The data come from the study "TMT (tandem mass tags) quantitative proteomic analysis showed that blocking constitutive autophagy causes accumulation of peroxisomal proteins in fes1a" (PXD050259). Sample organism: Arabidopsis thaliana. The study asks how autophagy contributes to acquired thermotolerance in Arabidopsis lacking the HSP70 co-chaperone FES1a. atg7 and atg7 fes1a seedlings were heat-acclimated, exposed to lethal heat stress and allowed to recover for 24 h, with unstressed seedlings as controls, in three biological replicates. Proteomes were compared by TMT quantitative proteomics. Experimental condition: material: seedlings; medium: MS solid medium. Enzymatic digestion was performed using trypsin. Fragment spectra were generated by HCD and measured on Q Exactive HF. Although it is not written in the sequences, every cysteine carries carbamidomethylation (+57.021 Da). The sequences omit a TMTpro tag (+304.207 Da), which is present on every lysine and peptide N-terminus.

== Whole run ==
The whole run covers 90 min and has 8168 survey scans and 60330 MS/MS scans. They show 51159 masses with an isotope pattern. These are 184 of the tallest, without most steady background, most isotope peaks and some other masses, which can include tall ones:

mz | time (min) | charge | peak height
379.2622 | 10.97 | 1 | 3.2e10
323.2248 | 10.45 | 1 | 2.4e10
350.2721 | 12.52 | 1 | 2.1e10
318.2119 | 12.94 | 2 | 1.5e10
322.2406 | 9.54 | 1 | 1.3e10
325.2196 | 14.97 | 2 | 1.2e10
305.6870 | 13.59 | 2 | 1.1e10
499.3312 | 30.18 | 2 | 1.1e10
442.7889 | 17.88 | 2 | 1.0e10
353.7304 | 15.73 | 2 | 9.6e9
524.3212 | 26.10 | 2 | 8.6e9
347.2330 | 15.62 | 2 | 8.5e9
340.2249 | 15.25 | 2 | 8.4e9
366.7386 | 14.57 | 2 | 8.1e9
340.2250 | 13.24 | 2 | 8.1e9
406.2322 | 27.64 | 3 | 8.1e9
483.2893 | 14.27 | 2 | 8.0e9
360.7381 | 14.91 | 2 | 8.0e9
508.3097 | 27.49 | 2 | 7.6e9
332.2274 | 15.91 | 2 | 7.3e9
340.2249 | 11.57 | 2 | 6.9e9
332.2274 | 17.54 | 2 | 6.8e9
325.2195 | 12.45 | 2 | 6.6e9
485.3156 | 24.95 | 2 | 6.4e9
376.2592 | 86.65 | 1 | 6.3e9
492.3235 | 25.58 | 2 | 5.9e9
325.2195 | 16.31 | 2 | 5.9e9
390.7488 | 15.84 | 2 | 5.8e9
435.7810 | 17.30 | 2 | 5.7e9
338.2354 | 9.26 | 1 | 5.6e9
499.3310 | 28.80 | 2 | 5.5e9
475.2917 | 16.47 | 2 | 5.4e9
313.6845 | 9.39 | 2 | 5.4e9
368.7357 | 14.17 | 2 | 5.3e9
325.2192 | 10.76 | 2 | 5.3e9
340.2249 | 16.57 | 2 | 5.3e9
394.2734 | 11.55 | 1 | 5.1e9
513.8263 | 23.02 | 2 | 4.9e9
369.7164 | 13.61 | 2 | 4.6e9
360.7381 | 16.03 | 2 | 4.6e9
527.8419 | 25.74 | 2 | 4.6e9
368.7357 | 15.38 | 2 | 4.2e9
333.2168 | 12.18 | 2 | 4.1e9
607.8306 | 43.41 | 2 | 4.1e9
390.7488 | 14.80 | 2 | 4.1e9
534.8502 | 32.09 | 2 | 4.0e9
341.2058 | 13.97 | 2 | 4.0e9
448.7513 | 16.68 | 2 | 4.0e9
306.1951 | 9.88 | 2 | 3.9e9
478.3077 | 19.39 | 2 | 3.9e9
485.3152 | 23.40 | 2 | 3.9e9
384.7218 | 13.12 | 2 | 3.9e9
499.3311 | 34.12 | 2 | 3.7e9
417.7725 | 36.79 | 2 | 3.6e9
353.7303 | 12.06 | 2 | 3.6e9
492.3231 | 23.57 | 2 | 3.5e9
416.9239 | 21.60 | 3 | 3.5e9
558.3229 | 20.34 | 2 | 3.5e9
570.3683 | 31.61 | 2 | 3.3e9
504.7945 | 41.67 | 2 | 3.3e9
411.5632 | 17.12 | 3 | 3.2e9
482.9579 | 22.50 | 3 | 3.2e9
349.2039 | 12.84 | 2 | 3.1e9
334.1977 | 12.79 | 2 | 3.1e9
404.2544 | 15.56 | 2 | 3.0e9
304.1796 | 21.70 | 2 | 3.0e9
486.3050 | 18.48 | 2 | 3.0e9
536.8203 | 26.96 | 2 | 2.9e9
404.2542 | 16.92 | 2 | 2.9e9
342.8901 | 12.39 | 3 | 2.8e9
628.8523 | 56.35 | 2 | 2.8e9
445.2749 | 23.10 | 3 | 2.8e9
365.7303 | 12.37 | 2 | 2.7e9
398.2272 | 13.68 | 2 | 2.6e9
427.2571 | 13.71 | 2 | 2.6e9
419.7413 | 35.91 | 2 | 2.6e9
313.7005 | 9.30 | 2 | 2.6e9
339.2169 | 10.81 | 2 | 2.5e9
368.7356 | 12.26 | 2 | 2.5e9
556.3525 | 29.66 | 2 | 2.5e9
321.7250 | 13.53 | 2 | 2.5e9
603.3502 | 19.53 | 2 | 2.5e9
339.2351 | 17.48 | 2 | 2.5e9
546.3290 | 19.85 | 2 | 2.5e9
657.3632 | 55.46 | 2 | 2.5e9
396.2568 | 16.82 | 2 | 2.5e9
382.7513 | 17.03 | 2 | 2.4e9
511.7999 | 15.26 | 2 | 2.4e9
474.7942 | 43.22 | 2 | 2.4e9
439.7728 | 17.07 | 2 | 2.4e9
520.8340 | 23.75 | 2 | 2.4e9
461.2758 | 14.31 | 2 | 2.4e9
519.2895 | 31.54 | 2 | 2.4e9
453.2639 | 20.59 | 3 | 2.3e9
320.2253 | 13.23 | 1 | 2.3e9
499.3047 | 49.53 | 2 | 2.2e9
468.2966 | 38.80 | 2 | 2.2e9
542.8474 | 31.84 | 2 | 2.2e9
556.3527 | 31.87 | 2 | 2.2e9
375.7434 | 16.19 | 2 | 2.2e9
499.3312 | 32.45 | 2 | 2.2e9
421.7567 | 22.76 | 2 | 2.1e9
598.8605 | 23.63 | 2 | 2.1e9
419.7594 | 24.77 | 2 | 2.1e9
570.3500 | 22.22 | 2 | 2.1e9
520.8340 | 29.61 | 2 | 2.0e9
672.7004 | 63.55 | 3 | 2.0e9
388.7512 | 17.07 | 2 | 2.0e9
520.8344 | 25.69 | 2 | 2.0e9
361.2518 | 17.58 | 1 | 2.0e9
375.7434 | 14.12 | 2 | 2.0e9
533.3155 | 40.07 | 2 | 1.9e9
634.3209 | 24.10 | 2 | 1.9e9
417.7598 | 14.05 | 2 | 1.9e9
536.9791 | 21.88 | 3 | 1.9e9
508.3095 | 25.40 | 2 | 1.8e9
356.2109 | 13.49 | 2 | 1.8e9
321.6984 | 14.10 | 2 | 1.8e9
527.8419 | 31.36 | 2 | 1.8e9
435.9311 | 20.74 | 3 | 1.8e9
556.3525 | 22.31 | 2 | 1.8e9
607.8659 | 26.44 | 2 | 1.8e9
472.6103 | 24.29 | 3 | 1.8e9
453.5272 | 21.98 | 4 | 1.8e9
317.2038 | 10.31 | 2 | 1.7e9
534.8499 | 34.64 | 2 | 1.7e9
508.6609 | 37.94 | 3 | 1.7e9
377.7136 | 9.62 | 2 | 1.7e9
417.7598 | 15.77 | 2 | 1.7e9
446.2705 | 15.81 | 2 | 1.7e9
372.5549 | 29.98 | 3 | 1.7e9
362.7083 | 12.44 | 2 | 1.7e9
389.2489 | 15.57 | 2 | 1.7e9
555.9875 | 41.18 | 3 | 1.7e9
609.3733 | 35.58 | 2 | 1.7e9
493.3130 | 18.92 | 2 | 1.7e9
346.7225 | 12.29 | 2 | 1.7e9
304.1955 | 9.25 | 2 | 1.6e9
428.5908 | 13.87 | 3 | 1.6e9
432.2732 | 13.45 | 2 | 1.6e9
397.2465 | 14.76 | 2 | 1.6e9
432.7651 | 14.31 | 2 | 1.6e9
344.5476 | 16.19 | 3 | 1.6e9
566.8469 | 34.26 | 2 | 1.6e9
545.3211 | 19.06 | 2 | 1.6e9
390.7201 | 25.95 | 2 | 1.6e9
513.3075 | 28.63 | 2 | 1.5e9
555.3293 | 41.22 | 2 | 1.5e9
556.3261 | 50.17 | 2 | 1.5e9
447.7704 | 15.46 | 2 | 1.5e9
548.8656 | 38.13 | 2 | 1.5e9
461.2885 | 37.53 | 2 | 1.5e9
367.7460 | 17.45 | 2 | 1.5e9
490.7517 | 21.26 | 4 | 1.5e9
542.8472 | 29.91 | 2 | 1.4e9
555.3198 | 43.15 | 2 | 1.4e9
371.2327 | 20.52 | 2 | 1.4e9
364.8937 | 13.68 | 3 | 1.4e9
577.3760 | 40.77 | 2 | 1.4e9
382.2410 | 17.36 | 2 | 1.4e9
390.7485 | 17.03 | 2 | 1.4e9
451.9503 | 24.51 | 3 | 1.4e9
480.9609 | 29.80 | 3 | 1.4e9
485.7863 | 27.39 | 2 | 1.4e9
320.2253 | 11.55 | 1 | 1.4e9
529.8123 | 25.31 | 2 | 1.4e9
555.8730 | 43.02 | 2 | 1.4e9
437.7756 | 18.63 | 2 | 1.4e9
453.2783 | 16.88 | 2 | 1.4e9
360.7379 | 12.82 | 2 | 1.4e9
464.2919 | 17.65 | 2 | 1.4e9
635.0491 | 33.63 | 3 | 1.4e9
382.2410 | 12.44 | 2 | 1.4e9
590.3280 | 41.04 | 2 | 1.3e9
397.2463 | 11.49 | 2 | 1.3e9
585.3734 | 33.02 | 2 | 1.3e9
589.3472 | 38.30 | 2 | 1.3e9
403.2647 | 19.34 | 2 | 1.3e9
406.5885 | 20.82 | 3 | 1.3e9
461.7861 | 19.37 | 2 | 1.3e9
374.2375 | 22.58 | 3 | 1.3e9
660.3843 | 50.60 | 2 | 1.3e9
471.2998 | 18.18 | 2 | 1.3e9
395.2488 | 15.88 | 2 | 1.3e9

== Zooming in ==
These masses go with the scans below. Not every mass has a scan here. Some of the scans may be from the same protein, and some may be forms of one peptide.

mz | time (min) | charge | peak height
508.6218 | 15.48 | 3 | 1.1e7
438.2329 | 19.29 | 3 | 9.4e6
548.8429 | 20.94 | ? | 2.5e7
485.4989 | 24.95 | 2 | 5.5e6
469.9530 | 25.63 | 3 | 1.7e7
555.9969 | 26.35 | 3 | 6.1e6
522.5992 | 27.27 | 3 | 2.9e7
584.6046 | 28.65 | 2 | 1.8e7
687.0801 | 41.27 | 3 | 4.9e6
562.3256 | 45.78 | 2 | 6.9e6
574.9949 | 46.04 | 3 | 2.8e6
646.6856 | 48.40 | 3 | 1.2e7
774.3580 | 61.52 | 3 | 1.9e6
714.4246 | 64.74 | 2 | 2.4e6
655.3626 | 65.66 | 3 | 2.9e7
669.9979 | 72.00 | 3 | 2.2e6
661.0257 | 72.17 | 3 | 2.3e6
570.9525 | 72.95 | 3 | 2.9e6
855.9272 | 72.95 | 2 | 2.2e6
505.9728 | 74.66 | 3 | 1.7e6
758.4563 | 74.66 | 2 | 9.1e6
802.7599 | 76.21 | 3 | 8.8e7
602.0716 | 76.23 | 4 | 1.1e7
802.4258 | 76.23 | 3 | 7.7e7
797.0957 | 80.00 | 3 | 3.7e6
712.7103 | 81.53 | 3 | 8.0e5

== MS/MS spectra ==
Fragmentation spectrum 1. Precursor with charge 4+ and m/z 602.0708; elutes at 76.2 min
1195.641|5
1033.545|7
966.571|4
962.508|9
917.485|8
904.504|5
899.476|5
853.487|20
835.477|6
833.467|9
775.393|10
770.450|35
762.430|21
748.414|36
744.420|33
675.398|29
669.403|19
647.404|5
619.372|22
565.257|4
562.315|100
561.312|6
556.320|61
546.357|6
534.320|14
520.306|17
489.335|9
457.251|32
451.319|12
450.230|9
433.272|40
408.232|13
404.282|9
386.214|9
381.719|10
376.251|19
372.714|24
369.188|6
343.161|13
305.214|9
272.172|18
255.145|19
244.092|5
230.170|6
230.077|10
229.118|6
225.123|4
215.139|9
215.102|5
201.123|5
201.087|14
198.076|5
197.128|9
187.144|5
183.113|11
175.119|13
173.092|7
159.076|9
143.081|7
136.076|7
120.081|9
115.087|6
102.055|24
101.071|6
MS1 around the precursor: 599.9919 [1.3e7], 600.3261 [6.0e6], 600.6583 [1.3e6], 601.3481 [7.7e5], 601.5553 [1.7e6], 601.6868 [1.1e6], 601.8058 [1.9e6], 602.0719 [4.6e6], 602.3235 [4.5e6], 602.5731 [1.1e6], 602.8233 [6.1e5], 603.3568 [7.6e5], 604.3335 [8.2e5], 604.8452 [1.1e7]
Annotated peaks: y1 +R (175.119), y2 +P (272.172), y3 +N (386.214), y4 +A (457.251), y5 +V (556.320), y6 +I (669.403), y7 +T (770.450), y8 +M(+15.99) (917.485), b1 +A (376.251), b2 +G (433.272), b3 +E (562.315), b4 +L (675.398), b5 +S (762.430), b6 +A (833.467), b7 +A (904.504), b8 +E (1033.545), y2-NH3 (255.145), y3-NH3 (369.188), y8-CH4SO (853.487), y8-H2O (899.476), y9-CH4SO (966.571), y11-CH4SO (1195.641), b5-H2O (744.420), a3 (534.320), a4 (647.404), AA-CO internal (115.087), AA internal (143.081), SA internal (159.076), AE-CO internal (173.092), LS-H2O internal (183.113), TI-CO internal (187.144), TI-H2O internal (197.128), AE internal (201.087), LS internal (201.123), TI internal (215.139), ID internal (229.118), DN internal (230.077), IDN internal (343.161), E immonium (102.055), cleaved tag (305.214)
Assignment: AGELSAAEIDNLM(+15.99)TIVANPR
ID confidence: 99%

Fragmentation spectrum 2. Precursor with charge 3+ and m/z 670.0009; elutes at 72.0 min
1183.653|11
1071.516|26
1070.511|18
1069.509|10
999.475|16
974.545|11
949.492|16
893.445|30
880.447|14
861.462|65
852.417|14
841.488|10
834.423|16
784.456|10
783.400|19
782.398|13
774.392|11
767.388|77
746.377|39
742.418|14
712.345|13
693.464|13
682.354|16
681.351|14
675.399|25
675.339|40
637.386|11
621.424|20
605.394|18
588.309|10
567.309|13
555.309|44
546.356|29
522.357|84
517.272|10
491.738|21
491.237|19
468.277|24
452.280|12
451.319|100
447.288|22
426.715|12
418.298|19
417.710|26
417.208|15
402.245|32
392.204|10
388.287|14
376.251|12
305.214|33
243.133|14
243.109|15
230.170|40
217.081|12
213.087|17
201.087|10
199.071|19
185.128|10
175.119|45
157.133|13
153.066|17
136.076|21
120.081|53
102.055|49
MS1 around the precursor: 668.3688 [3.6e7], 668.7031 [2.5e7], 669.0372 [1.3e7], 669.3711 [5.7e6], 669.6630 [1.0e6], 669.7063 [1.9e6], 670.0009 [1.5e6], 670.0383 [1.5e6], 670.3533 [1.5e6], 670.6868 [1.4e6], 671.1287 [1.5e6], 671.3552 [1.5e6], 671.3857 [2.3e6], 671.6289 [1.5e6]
Annotated peaks: y1 +R (175.119), y3 +LN (402.245), y4 +D (517.272), y5 +A (588.309), y6 +S (675.339), y7 +A (746.377), y8 +F (893.445), b1 +Y (468.277), b2 +S (555.309), b4 +PD (767.388), b6-H2O (949.492), F immonium (120.081), Y immonium (136.076), cleaved tag (305.214)
Assignment: YSPDLSM(+15.99)FASADLNR at M+1
ID confidence: 99%

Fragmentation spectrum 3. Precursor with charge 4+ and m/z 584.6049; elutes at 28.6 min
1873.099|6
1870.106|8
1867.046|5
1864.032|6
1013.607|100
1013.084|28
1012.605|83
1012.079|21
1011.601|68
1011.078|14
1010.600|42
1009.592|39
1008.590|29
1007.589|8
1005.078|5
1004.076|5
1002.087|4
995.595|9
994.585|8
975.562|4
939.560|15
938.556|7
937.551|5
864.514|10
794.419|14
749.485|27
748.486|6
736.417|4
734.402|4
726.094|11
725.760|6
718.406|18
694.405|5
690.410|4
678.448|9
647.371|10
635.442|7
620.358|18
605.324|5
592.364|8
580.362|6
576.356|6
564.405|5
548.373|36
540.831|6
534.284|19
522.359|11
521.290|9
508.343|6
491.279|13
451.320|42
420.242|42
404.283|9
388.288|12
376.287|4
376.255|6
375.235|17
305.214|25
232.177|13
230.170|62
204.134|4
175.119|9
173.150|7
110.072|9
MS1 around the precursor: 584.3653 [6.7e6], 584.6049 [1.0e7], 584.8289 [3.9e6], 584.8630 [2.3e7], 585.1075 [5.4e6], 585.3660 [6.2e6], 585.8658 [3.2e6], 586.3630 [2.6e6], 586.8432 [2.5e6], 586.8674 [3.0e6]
Annotated peaks: y1 +K (451.320), y2 +E (580.362), y3 +N (694.405), b1 +V (404.283), b4 2+ +KED (540.831), a1 (376.287), cleaved tag (305.214)
Assignment: VKEDEKNEK
ID confidence: 90%

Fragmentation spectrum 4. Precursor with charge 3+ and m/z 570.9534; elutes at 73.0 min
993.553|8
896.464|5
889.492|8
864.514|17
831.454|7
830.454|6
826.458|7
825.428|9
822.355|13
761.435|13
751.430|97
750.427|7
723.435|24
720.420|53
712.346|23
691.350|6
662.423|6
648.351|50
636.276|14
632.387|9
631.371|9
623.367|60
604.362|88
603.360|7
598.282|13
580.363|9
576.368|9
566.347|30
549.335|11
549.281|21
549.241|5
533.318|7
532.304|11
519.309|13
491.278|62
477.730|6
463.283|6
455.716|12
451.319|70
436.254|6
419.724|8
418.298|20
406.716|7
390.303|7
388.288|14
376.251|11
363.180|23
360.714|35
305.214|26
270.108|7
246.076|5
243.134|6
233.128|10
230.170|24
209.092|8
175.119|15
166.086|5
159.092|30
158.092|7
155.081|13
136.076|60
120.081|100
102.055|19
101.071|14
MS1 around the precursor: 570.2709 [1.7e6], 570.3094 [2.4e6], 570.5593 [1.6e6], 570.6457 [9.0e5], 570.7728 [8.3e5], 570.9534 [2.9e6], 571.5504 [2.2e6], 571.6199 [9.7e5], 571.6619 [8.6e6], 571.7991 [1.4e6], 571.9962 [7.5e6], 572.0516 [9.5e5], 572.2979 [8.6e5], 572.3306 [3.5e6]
Annotated peaks: y1 +R (175.119), y3 +GM (363.180), y5 +AD (549.241), y6 +S (636.276), y7 +W (822.355), b1 +I (418.298), b3 +DD (648.351), b4 +L (761.435), b5 +Q (889.492), y1-NH3 (158.092), a1 (390.303), Q immonium (101.071), W immonium (159.092), cleaved tag (305.214)
Assignment: IDDLQWSADGMR
ID confidence: 99%
Probably mixed in: ADLFLEPGDK, charge 3, m/z 571.66; its peaks: y1 (451.319), b2 (491.278), y2 (566.347), b3 (604.362), y3 (623.367), y4 (720.420), b4 (751.430), b5 (864.514), b6 (993.553)

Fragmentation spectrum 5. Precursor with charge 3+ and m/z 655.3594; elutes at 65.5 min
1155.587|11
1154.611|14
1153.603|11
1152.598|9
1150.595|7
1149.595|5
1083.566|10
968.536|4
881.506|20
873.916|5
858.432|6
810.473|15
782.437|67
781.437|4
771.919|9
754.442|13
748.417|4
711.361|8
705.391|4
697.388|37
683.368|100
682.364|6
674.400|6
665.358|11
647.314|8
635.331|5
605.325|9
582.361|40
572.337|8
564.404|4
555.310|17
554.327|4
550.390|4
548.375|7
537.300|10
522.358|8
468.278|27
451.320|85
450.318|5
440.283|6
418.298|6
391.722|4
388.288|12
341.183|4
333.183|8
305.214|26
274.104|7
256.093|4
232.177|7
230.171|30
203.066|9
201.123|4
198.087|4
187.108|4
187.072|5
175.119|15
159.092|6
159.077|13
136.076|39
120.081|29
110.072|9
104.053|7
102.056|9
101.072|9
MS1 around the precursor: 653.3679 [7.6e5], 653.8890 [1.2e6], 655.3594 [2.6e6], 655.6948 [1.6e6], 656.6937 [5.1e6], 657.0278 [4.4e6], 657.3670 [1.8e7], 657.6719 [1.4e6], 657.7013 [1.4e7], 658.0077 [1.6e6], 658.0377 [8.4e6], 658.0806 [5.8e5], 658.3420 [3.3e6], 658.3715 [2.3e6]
Annotated peaks: y1 +K (451.320), y2 +M (582.361), y3 +D (697.388), y4 +L (810.473), y10 2+ (705.391), b1 +Y (468.278), b2 +S (555.310), b3 +Q (683.368), b4 +V (782.437), b5 +V (881.506), b6 +S (968.536), b7 +N(+0.98) (1083.566), b8 +A (1154.611), b2-H2O (537.300), b3-H2O (665.358), a1 (440.283), a4 (754.442), N(+0.98)A-CO internal (159.077), N(+0.98)A internal (187.072), VS internal (187.108), SN(+0.98) internal (203.066), SN(+0.98)A-H2O internal (256.093), SN(+0.98)A internal (274.104), Q immonium (101.072), M immonium (104.053), Y immonium (136.076), cleaved tag (305.214)
Assignment: YSQVVSN(+0.98)ALDMK
ID confidence: 85%

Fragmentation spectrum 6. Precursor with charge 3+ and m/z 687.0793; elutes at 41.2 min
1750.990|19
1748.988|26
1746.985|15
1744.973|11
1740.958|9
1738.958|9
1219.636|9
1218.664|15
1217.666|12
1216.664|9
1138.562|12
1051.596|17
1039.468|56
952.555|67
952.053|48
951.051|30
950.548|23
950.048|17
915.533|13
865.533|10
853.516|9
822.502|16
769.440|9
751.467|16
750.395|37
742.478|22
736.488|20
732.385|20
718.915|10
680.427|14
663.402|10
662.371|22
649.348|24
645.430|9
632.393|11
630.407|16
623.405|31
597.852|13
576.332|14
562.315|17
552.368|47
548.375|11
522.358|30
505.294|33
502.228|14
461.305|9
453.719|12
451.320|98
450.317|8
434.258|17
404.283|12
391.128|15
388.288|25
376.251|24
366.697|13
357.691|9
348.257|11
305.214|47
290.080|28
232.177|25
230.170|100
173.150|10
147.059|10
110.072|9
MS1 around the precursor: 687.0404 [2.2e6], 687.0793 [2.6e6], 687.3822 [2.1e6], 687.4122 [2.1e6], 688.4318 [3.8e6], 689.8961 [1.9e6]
Annotated peaks: y1 +K (451.320), y2 +A (522.358), y3 +T (623.405), y4 +L (736.488), y5 +E (865.533), y7 +GE (1051.596), b1 +A (376.251), b2 +E (505.294), b3 +A (576.332), b6 2+ +KGE (597.852), b7 2+ +E (662.371), b8 2+ +L (718.915), b9 2+ +T (769.440), a1 (348.257), cleaved tag (305.214)
Assignment: AEAKGEELTAK
ID confidence: 99%

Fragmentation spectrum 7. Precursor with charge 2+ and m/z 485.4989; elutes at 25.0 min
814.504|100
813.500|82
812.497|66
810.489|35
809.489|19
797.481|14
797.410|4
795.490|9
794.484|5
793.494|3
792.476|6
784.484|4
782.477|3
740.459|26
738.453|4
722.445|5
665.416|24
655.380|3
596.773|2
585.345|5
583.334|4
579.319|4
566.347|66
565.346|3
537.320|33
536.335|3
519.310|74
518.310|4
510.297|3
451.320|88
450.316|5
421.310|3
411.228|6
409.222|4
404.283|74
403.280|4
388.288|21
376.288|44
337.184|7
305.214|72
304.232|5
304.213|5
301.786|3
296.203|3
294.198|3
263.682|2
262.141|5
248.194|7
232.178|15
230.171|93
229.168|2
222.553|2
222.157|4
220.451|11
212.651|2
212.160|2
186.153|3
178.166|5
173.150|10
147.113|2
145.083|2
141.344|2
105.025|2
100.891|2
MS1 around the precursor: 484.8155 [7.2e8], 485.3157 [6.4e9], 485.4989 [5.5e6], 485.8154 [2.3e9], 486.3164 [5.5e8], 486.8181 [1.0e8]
Annotated peaks: nothing assigned
Assignment: no reliable match

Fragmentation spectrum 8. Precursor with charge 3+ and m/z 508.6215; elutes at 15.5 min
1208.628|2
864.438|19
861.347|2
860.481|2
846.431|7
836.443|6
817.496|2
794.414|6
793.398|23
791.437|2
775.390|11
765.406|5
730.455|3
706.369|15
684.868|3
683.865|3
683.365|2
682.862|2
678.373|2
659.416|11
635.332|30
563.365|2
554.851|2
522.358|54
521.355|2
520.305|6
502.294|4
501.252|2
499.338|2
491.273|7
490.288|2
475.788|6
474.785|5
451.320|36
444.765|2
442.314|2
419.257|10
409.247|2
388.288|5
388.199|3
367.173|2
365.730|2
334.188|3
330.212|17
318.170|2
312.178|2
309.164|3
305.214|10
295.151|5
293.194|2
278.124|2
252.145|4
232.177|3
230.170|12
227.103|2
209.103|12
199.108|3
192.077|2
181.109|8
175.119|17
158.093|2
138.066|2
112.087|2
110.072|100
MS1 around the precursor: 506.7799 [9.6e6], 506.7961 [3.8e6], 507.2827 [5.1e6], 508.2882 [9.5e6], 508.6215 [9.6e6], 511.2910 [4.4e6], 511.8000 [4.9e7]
Annotated peaks: y1 +K (451.320), y2 +A (522.358), y3 +H (659.416), y3 2+ (330.212), y4 +A (730.455), y4 2+ (365.730), y5 2+ +S (409.247), y6 2+ +A (444.765), b1 +N (419.257), b2 +T (520.305), b3 +D (635.332), b4 +A (706.369), b5 +S (793.398), b6 +A (864.438), b7 2+ +H (501.252), b2-H2O (502.294), b5-H2O (775.390), b6-H2O (846.431), a4 (678.373), a5 (765.406), a6 (836.443), AH-CO internal (181.109), AH internal (209.103), ASAH internal (367.173), H immonium (110.072), cleaved tag (305.214)
Assignment: NTDASAHAK at M+1
ID confidence: 99%

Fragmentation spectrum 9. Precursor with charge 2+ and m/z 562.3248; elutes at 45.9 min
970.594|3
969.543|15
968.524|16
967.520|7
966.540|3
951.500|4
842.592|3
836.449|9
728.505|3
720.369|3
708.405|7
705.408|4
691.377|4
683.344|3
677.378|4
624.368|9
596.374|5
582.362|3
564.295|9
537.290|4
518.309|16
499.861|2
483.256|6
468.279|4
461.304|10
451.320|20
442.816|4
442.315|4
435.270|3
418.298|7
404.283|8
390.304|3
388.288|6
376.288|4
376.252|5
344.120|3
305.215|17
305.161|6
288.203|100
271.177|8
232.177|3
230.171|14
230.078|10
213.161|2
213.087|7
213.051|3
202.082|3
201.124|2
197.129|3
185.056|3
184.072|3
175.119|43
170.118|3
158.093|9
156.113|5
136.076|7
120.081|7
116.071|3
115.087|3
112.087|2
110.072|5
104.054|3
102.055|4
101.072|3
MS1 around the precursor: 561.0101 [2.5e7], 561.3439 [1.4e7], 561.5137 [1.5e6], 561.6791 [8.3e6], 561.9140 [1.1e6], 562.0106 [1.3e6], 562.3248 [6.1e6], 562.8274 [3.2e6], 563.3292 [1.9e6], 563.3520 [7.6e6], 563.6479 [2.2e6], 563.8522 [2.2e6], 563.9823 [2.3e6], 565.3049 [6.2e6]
Annotated peaks: nothing assigned
Assignment: unidentified

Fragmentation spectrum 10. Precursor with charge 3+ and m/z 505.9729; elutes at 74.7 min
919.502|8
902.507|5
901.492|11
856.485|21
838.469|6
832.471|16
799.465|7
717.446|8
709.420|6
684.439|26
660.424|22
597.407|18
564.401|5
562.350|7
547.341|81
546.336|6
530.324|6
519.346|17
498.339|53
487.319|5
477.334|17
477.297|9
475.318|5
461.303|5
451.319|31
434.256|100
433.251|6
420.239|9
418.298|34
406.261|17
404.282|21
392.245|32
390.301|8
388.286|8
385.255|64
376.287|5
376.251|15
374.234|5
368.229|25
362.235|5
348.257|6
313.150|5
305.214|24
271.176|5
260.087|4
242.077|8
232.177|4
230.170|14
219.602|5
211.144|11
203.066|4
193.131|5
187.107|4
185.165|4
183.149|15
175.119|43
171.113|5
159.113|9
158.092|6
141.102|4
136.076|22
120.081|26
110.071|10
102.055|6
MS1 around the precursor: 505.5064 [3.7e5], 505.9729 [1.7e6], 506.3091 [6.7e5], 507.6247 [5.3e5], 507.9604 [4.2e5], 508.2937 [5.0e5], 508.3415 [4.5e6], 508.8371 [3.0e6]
Annotated peaks: y1 +R (175.119), y3 +PL (385.255), y3 2+ (193.131), y4 +I (498.339), y5 +V (597.407), y6 +S (684.439), y7 +D (799.465), y8 +G (856.485), b1 +E (434.256), b2 +I (547.341), b3 +L (660.424), b4 +G (717.446), b5 +D (832.471), b6 +S (919.502), y1-NH3 (158.092), y2-NH3 (271.176), y3-NH3 (368.229), y8-H2O (838.469), b6-H2O (901.492), a1 (406.261), a2 (519.346), SV-CO internal (159.113), LG internal (171.113), IP-CO internal (183.149), SV internal (187.107), DS internal (203.066), IP internal (211.144), GDS-H2O internal (242.077), GDS internal (260.087), E immonium (102.055), cleaved tag (305.214)
Assignment: EILGDSVIPLR
ID confidence: 99%

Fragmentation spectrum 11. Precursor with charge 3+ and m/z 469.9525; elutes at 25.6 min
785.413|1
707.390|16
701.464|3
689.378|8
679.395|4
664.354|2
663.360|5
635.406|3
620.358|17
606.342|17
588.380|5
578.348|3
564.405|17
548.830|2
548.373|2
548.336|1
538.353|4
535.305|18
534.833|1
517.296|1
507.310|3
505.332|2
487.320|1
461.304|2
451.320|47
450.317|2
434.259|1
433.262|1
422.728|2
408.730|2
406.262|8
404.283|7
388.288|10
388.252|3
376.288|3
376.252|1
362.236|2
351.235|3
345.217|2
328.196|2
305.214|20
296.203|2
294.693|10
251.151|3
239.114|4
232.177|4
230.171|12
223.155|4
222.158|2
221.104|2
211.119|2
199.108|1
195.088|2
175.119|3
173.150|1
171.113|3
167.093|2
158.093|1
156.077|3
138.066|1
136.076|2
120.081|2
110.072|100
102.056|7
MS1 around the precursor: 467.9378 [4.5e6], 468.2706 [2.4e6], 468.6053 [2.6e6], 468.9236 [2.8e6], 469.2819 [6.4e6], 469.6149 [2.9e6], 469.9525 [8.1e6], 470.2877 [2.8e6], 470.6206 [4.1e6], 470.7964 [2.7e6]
Annotated peaks: y1 +K (451.320), y2 +L (564.405), y3 +H (701.464), y3 2+ (351.235), b1 +T (406.262), b2 +E (535.305), b3 +A (606.342), b4 +T (707.390), b5 2+ +H (422.728), b2-H2O (517.296), b4-H2O (689.378), a2 (507.310), a3 (578.348), a4 (679.395), TH-CO internal (211.119), TH-H2O internal (221.104), HL-CO internal (223.155), TH internal (239.114), HL internal (251.151), E immonium (102.056), H immonium (110.072), cleaved tag (305.214)
Assignment: TEATHLK
ID confidence: 98%

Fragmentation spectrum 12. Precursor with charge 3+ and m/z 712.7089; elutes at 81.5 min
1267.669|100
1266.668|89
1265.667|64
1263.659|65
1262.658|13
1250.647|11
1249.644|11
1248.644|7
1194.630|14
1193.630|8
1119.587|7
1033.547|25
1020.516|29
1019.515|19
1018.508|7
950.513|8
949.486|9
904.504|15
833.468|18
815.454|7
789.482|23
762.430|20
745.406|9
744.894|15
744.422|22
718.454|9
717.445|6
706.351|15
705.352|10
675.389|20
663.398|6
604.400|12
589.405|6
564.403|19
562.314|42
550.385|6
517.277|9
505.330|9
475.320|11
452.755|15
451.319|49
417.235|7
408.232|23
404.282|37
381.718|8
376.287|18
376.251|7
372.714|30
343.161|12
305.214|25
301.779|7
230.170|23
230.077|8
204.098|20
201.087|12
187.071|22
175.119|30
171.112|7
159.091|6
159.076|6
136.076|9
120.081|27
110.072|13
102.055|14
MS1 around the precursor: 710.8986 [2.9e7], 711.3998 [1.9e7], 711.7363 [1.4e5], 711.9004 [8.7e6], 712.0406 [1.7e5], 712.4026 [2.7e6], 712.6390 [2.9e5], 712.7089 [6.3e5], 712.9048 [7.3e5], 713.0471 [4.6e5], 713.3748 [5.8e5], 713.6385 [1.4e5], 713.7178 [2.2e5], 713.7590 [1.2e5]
Relative to scan 1, the neutral mass is about 269.15 Da lighter. Recurring here: that scan's b1, b3, b5, b6, b7 and b8.
Annotated peaks: y2 +AN (204.098), b1 +A (376.251), b3 +GE (562.314), b5 +LS (762.430), b6 +A (833.468), b7 +A (904.504), b8 +E (1033.547), y2-NH3 (187.071), b5-H2O (744.422), b6-H2O (815.454), E immonium (102.055), cleaved tag (305.214)
Assignment: AGELSAAEIDNLMTIVAN
ID confidence: 90%

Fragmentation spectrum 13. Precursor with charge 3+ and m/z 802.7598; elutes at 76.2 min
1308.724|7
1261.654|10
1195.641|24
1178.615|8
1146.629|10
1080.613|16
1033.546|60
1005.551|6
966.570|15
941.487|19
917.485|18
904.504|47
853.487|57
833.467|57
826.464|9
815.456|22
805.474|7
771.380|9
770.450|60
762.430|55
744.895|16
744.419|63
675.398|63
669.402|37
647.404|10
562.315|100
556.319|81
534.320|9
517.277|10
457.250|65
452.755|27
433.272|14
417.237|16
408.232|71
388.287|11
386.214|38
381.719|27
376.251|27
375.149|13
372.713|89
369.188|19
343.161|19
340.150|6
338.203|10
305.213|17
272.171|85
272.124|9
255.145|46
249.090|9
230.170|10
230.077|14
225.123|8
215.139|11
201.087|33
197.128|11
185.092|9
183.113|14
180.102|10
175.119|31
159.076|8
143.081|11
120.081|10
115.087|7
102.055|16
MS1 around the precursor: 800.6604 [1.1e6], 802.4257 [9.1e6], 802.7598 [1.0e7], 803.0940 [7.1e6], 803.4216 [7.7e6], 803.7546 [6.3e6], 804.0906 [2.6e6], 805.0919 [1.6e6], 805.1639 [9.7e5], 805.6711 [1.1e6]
Annotated peaks: y1 +R (175.119), y2 +P (272.171), y3 +N (386.214), y4 +A (457.250), y5 +V (556.319), y6 +I (669.402), y7 +T (770.450), y8 +M(+15.99) (917.485), b1 +A (376.251), b2 +G (433.272), b3 +E (562.315), b4 +L (675.398), b5 +S (762.430), b6 +A (833.467), b7 +A (904.504), b8 +E (1033.546), b9 +I (1146.629), b10 +D (1261.654), y2-NH3 (255.145), y3-NH3 (369.188), y8-CH4SO (853.487), y9-CH4SO (966.570), y10-CH4SO (1080.613), y11-CH4SO (1195.641), y12-CH4SO (1308.724), b5-H2O (744.419), b6-H2O (815.456), a3 (534.320), a4 (647.404), a6 (805.474), a8 (1005.551), AA-CO internal (115.087), AA internal (143.081), SA internal (159.076), TI-H2O internal (197.128), AE internal (201.087), TI internal (215.139), DN internal (230.077), M(+15.99)T internal (249.090), AAE internal (272.124), IDN internal (343.161), E immonium (102.055), cleaved tag (305.213)
Assignment: AGELSAAEIDNLM(+15.99)TIVANPR at M+1
ID confidence: 98%

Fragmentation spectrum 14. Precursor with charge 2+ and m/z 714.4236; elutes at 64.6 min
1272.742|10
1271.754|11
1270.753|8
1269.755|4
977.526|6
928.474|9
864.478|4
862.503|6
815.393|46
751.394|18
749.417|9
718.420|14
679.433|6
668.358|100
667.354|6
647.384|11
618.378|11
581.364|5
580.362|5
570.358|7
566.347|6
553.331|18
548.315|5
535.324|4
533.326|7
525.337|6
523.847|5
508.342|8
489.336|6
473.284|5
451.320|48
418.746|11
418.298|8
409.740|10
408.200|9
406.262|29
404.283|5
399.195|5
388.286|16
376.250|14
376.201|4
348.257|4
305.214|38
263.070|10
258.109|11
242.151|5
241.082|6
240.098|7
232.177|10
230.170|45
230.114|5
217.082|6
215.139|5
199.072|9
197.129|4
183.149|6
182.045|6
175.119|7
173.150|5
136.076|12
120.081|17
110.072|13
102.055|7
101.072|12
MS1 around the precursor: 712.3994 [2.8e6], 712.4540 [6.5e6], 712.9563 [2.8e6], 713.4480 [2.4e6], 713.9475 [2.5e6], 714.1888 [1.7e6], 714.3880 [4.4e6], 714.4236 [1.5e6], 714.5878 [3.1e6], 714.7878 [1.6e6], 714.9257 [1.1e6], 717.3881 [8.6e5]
Annotated peaks: y1 +K (451.320), y2 +D (566.347), y3 +I (679.433), b1 +A (376.250), b2 +L (489.336), b3 +E (618.378), b4 +M (749.417), b5 +I (862.503), b6 +D (977.526), a1 (348.257), E immonium (102.055), cleaved tag (305.214)
Assignment: ALEMIDK
ID confidence: 80%
Close rivals: ALEMLDK, probability 10%
Leucine and isoleucine cannot be told apart here.

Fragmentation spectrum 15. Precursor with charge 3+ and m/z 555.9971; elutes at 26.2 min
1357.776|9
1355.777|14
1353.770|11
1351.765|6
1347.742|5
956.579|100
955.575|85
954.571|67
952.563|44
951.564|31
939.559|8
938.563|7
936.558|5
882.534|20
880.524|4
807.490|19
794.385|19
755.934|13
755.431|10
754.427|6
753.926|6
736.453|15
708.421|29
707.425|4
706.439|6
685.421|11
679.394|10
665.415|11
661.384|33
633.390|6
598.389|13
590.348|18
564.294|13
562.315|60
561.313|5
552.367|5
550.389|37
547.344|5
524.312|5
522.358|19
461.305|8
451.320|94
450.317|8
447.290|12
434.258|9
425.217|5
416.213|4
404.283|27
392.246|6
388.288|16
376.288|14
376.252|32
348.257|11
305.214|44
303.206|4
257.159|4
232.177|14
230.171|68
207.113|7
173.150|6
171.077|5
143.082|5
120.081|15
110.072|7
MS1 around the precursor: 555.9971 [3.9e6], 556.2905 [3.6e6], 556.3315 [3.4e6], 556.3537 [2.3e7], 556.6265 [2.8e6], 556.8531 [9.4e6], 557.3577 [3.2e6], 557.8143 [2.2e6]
Annotated peaks: y1 +K (451.320), y2 +A (522.358), y4 +PS (706.439), b1 +E (434.258), b2 +L (547.344), cleaved tag (305.214)
Assignment: ELQERPSAK
ID confidence: 75%

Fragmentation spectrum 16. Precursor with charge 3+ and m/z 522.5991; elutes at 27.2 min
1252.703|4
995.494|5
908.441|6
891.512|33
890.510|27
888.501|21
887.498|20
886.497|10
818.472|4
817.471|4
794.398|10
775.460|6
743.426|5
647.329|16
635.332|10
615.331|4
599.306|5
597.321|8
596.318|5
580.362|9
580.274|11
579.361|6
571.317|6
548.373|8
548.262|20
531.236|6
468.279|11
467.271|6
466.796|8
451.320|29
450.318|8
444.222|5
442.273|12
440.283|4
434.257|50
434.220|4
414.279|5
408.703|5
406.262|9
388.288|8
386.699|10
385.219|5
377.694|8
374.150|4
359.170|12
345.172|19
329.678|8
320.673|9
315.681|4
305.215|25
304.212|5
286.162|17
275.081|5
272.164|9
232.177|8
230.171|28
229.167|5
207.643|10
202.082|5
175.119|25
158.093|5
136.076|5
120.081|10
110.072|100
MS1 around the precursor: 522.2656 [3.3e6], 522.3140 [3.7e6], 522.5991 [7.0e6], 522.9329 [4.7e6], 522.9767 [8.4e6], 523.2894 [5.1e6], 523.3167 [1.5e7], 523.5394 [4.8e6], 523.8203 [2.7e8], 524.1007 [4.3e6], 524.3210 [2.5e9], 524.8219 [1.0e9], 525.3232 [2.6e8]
Annotated peaks: y1 +R (175.119), y3 +CV (434.220), y4 +N (548.262), y5 +V (647.329), y6 +F (794.398), y7 +N (908.441), b1 +E (434.257), b2 +H (571.317), b2 2+ (286.162), b3 2+ +S (329.678), b4 2+ +N (386.699), y1-NH3 (158.093), y4-NH3 (531.236), b3-H2O 2+ (320.673), b4-H2O 2+ (377.694), a1 (406.262), SN internal (202.082), NC internal (275.081), VNC internal (374.150), H immonium (110.072), F immonium (120.081), cleaved tag (305.215)
Assignment: EHSNFVNCVR
ID confidence: 99%

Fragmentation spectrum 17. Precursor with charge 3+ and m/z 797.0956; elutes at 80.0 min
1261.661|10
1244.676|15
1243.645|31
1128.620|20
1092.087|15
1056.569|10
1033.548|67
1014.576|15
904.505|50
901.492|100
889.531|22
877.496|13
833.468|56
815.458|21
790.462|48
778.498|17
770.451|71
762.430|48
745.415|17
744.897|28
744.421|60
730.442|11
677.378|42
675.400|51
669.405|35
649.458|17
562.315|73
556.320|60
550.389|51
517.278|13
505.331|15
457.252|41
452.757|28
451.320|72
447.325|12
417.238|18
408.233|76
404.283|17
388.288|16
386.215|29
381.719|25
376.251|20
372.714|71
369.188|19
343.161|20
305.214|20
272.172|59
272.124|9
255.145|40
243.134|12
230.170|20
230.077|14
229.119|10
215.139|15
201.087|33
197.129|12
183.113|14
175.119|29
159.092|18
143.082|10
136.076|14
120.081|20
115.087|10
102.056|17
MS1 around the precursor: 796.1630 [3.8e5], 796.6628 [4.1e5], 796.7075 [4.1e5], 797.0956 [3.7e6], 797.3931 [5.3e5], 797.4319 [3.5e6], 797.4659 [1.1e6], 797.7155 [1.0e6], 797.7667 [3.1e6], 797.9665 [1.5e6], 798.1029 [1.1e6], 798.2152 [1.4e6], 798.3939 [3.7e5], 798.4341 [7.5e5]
Against scan 1, the neutral mass is about 15.99 Da lighter. The peaks in common include scan 1's b8, y1, y2, y3, y4, y5, y6 and y7. Moved by the same mass: scan 1's y8 to 901.492.
Annotated peaks: y1 +R (175.119), y2 +P (272.172), y3 +N (386.215), y4 +A (457.252), y5 +V (556.320), y6 +I (669.405), y7 +T (770.451), y8 +M (901.492), y9 +L (1014.576), y10 +N (1128.620), y11 +D (1243.645), b1 +A (376.251), b3 +GE (562.315), b4 +L (675.400), b5 +S (762.430), b6 +A (833.468), b7 +A (904.505), b8 +E (1033.548), b10 +ID (1261.661), y2-NH3 (255.145), y3-NH3 (369.188), b5-H2O (744.421), b6-H2O (815.458), AA-CO internal (115.087), AA internal (143.082), TI-H2O internal (197.129), AE internal (201.087), TI internal (215.139), ID internal (229.119), DN internal (230.077), EL internal (243.134), AAE internal (272.124), IDN internal (343.161), E immonium (102.056), cleaved tag (305.214)
Assignment: AGELSAAEIDNLMTIVANPR
ID confidence: 99%

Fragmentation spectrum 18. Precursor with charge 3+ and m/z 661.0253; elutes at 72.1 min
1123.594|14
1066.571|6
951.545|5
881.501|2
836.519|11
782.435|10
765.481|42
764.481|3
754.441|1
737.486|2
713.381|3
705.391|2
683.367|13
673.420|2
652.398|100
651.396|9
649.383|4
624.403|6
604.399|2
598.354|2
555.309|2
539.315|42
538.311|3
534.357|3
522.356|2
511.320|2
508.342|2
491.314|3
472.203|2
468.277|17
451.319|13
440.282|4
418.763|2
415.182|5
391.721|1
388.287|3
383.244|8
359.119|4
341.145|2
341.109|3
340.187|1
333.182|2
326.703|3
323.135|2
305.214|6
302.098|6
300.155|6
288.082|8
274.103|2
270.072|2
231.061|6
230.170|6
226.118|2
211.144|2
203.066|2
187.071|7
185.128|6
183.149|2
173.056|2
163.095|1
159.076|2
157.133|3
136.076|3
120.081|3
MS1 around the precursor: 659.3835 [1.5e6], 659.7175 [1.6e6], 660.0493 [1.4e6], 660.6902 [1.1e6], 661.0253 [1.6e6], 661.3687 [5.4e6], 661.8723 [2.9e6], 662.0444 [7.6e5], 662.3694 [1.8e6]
Annotated peaks: y1 +K (451.319), y2 +M(+15.99) (598.354), y3 +D (713.381), b1 +Y (468.277), b2 +S (555.309), b3 +Q (683.367), b4 +V (782.435), b5 +V (881.501), y2-CH4SO (534.357), y3-CH4SO (649.383), a1 (440.282), a4 (754.441), Y immonium (136.076), cleaved tag (305.214)
Assignment: YSQVVSN(+0.98)ALDM(+15.99)K at M+1
ID confidence: 85%

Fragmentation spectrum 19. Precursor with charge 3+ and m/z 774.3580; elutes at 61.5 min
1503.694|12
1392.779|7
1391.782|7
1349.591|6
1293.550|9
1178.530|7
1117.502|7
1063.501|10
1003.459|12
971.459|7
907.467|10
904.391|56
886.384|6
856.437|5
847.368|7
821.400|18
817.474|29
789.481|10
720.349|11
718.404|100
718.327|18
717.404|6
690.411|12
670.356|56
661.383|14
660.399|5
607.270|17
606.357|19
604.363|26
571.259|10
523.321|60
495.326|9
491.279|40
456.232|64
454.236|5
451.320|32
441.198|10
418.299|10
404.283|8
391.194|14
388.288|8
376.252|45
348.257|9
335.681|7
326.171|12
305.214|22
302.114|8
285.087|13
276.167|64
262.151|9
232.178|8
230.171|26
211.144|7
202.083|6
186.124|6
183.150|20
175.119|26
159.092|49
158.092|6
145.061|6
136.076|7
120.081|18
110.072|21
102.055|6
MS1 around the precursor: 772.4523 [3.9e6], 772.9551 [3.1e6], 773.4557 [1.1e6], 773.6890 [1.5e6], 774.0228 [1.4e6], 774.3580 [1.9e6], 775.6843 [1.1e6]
Annotated peaks: y1 +R (175.119), y2 +S (262.151), y4 +GH (456.232), y5 +D (571.259), y6 +F (718.327), y7 +E (847.368), y8 +G (904.391), y9 +V (1003.459), y10 +N (1117.502), b1 +A (376.252), b2 +F (523.321), b3 +M(+15.99) (670.356), b4 +W (856.437), b5 +D (971.459), y1-NH3 (158.092), y8-H2O (886.384), b3-CH4SO (606.357), b5-CH4SO (907.467), a1 (348.257), a2 (495.326), SG internal (145.061), SN internal (202.083), WD internal (302.114), E immonium (102.055), H immonium (110.072), F immonium (120.081), W immonium (159.092), cleaved tag (305.214)
Assignment: AFM(+15.99)WDSGSNVGEFDGHSR at M+2
ID confidence: 99%

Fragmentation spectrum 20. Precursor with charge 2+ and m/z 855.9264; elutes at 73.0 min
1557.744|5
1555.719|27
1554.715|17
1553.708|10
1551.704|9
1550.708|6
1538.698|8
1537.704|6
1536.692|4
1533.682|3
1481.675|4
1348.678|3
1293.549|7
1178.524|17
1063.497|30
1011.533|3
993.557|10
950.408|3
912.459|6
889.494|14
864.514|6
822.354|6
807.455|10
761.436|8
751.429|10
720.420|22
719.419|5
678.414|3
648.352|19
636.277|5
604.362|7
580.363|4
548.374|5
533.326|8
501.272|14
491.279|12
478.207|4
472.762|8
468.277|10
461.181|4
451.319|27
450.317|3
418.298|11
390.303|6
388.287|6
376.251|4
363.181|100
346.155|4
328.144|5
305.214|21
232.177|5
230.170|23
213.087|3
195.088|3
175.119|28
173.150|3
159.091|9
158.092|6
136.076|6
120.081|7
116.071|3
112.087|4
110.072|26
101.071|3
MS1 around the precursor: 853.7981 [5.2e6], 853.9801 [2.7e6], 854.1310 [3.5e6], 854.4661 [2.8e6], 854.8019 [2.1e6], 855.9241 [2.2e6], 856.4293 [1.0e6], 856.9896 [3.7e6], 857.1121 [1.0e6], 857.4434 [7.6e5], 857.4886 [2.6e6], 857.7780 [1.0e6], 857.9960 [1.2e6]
The same neutral mass as scan 4, in a different charge state and at about the same time. Recurring here: that scan's b1, b3, b4, b5, y1, y3, y6 and y7.
Annotated peaks: y1 +R (175.119), y3 +GM (363.181), y4 +D (478.207), y6 +SA (636.277), y7 +W (822.354), y8 +Q (950.408), y9 +L (1063.497), y10 +D (1178.524), y11 +D (1293.549), b1 +I (418.298), b2 +D (533.326), b3 +D (648.352), b4 +L (761.436), b5 +Q (889.494), b9 (1348.678), y1-NH3 (158.092), y3-NH3 (346.155), y4-NH3 (461.181), a1 (390.303), Q immonium (101.071), R-NH3 immonium (112.087), W immonium (159.091), cleaved tag (305.214)
Assignment: IDDLQWSADGMR
ID confidence: 99%

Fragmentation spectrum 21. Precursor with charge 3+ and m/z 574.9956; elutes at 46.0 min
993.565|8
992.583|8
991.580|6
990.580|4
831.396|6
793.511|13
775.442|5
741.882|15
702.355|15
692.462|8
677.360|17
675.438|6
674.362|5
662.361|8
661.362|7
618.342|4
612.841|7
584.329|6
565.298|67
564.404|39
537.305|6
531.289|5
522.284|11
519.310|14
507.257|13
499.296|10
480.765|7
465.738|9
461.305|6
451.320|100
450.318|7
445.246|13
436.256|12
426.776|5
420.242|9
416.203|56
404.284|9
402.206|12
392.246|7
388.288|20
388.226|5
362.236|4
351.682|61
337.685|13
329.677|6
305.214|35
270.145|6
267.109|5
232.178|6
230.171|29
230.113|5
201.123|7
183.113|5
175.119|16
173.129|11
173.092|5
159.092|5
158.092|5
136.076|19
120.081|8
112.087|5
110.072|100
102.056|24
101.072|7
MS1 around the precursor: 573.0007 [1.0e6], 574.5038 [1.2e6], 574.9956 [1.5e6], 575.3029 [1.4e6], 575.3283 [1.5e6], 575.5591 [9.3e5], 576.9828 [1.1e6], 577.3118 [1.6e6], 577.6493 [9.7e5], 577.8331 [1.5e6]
Annotated peaks: y1 +K (451.320), y2 +L (564.404), y3 +Q (692.462), y4 +T (793.511), b1 +M (436.256), b2 +E (565.298), b3 +H (702.355), b3 2+ (351.682), b4 +E (831.396), b4 2+ (416.203), b5 2+ +V (465.738), y3-NH3 (675.438), b6-H2O 2+ (507.257), a2 (537.305), a3 (674.362), VT-CO internal (173.129), VT-H2O internal (183.113), VT internal (201.123), TQ internal (230.113), EH internal (267.109), Q immonium (101.072), E immonium (102.056), H immonium (110.072), cleaved tag (305.214)
Assignment: MEHEVTQLK
ID confidence: 99%

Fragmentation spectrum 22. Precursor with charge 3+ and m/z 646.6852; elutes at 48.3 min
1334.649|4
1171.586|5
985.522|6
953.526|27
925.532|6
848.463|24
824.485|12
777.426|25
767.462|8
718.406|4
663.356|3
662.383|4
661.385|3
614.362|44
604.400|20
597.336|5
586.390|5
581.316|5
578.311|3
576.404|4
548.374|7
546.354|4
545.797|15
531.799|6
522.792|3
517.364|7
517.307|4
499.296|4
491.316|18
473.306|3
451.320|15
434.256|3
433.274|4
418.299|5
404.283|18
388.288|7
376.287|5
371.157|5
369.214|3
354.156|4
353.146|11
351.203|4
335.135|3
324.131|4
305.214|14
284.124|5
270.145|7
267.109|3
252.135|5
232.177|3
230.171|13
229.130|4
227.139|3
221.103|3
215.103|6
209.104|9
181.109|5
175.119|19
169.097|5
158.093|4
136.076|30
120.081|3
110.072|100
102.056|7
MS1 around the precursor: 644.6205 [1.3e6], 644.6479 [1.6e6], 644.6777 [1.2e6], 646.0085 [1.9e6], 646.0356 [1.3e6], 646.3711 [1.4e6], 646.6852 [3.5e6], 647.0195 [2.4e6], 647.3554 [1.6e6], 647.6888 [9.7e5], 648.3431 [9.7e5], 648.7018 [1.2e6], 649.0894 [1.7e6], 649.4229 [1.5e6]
Annotated peaks: y1 +R (175.119), y5 (517.307), y6 +P (614.362), y7 +Y (777.426), y8 +A (848.463), y9 +H (985.522), y11 +GE (1171.586), y12 +Y (1334.649), b1 +V (404.283), b2 +S (491.316), b3 +I (604.400), b4 +Y (767.462), b5 +G (824.485), b6 +E (953.526), b7 2+ +H (545.797), b8 2+ +A (581.316), y1-NH3 (158.093), y2-NH3 (229.130), y5-H2O (499.296), y6-NH3 (597.336), b2-H2O (473.306), b3-H2O (586.390), a1 (376.287), a3 (576.404), a6 (925.532), PA internal (169.097), HA-CO internal (181.109), HA internal (209.104), PAT-H2O internal (252.135), EH internal (267.109), PAT internal (270.145), GEH internal (324.131), PATV internal (369.214), E immonium (102.056), H immonium (110.072), Y immonium (136.076), cleaved tag (305.214)
Assignment: VSIYGEHAYPATVAR
ID confidence: 99%

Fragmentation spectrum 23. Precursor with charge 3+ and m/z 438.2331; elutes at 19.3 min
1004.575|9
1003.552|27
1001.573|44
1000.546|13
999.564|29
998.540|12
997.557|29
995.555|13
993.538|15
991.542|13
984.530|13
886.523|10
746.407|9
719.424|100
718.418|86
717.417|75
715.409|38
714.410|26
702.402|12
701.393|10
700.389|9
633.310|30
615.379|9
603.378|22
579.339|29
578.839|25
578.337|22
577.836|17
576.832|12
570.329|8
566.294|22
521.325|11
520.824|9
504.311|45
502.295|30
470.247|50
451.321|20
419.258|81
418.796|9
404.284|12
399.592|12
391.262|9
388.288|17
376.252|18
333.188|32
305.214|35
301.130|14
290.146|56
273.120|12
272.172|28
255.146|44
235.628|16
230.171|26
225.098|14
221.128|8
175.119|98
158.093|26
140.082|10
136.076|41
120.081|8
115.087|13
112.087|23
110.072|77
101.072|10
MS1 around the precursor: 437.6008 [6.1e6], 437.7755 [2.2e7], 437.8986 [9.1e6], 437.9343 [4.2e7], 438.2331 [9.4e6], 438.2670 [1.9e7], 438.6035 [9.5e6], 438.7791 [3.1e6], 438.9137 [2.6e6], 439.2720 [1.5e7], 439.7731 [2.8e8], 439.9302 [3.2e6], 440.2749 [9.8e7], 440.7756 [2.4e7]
Annotated peaks: y1 +R (175.119), y3 +SA (333.188), y4 +H (470.247), y4 2+ (235.628), y5 +Y (633.310), b1 +N (419.258), b2 +M(+15.99) (566.294), y1-NH3 (158.093), b2-CH4SO (502.295), b3-CH4SO (615.379), a1 (391.262), H immonium (110.072), R-NH3 immonium (112.087), Y immonium (136.076), cleaved tag (305.214)
Assignment: NM(+15.99)LYHSAR at M+1
ID confidence: 99%

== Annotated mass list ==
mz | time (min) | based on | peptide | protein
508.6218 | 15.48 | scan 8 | NTDASAHAK at M+1 | NIG (A0A178V2M7)
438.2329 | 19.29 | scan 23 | NM(+15.99)LYHSAR at M+1 | AIP1-2
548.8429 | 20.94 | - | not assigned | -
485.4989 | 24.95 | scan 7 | not assigned | -
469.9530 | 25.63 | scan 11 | TEATHLK | CASP
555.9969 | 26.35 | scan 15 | ELQERPSAK (uncertain) | CASP, if the peptide is right
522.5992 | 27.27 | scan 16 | EHSNFVNCVR | AIP1-2
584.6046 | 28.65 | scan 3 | VKEDEKNEK | NIG (A0A178V2M7)
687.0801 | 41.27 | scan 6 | AEAKGEELTAK | CASP
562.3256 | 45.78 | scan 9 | not assigned | -
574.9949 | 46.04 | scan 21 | MEHEVTQLK | CASP
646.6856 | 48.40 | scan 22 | VSIYGEHAYPATVAR | AIP1-2
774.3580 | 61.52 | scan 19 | AFM(+15.99)WDSGSNVGEFDGHSR at M+2 | AIP1-2
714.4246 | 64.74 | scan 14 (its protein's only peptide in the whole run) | ALEMIDK (I or L uncertain) | Protein MAK16 homolog (F4I4Q1) (rests on one peptide)
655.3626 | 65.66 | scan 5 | YSQVVSN(+0.98)ALDMK | RPS18A
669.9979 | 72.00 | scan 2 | YSPDLSM(+15.99)FASADLNR at M+1 | AIP1-2
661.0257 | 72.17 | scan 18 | YSQVVSN(+0.98)ALDM(+15.99)K at M+1 | RPS18A
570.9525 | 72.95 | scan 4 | IDDLQWSADGMR | AIP1-2
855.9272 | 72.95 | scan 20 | IDDLQWSADGMR | AIP1-2
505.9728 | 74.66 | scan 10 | EILGDSVIPLR | NIG (A0A178V2M7)
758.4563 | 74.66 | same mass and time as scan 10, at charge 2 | EILGDSVIPLR | NIG (A0A178V2M7)
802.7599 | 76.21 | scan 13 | AGELSAAEIDNLM(+15.99)TIVANPR at M+1 | RPS18A
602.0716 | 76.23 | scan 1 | AGELSAAEIDNLM(+15.99)TIVANPR | RPS18A
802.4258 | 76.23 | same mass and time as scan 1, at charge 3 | AGELSAAEIDNLM(+15.99)TIVANPR | RPS18A
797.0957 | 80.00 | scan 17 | AGELSAAEIDNLMTIVANPR | RPS18A
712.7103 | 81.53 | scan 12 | AGELSAAEIDNLMTIVAN | RPS18A

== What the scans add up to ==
- Scans 1, 5, 12, 13, 17 and 18: 3 peptides of Small ribosomal subunit protein uS13z/uS13y/uS13x (RPS18A, P34788). These scans cover residues 56-75 and 95-106 of its 152 residues.
- Scans 2, 4, 16, 19, 20, 22 and 23: 6 peptides of Actin-interacting protein 1-2 (AIP1-2, Q9LV35). These scans cover residues 49-63, 102-113, 128-145, 185-194, 499-513 and 529-536 of its 609 residues.
- Scans 3, 8 and 10: 3 peptides of NIG (AXX17_At4g15140, A0A178V2M7). These scans cover residues 5-13, 228-238 and 250-258 of its 602 residues.
- Scans 6, 11 and 21: 3 peptides of Protein CASP (CASP, Q9LS42). These scans cover residues 156-162, 419-427 and 440-450 of its 689 residues. Scan 15 may belong here too.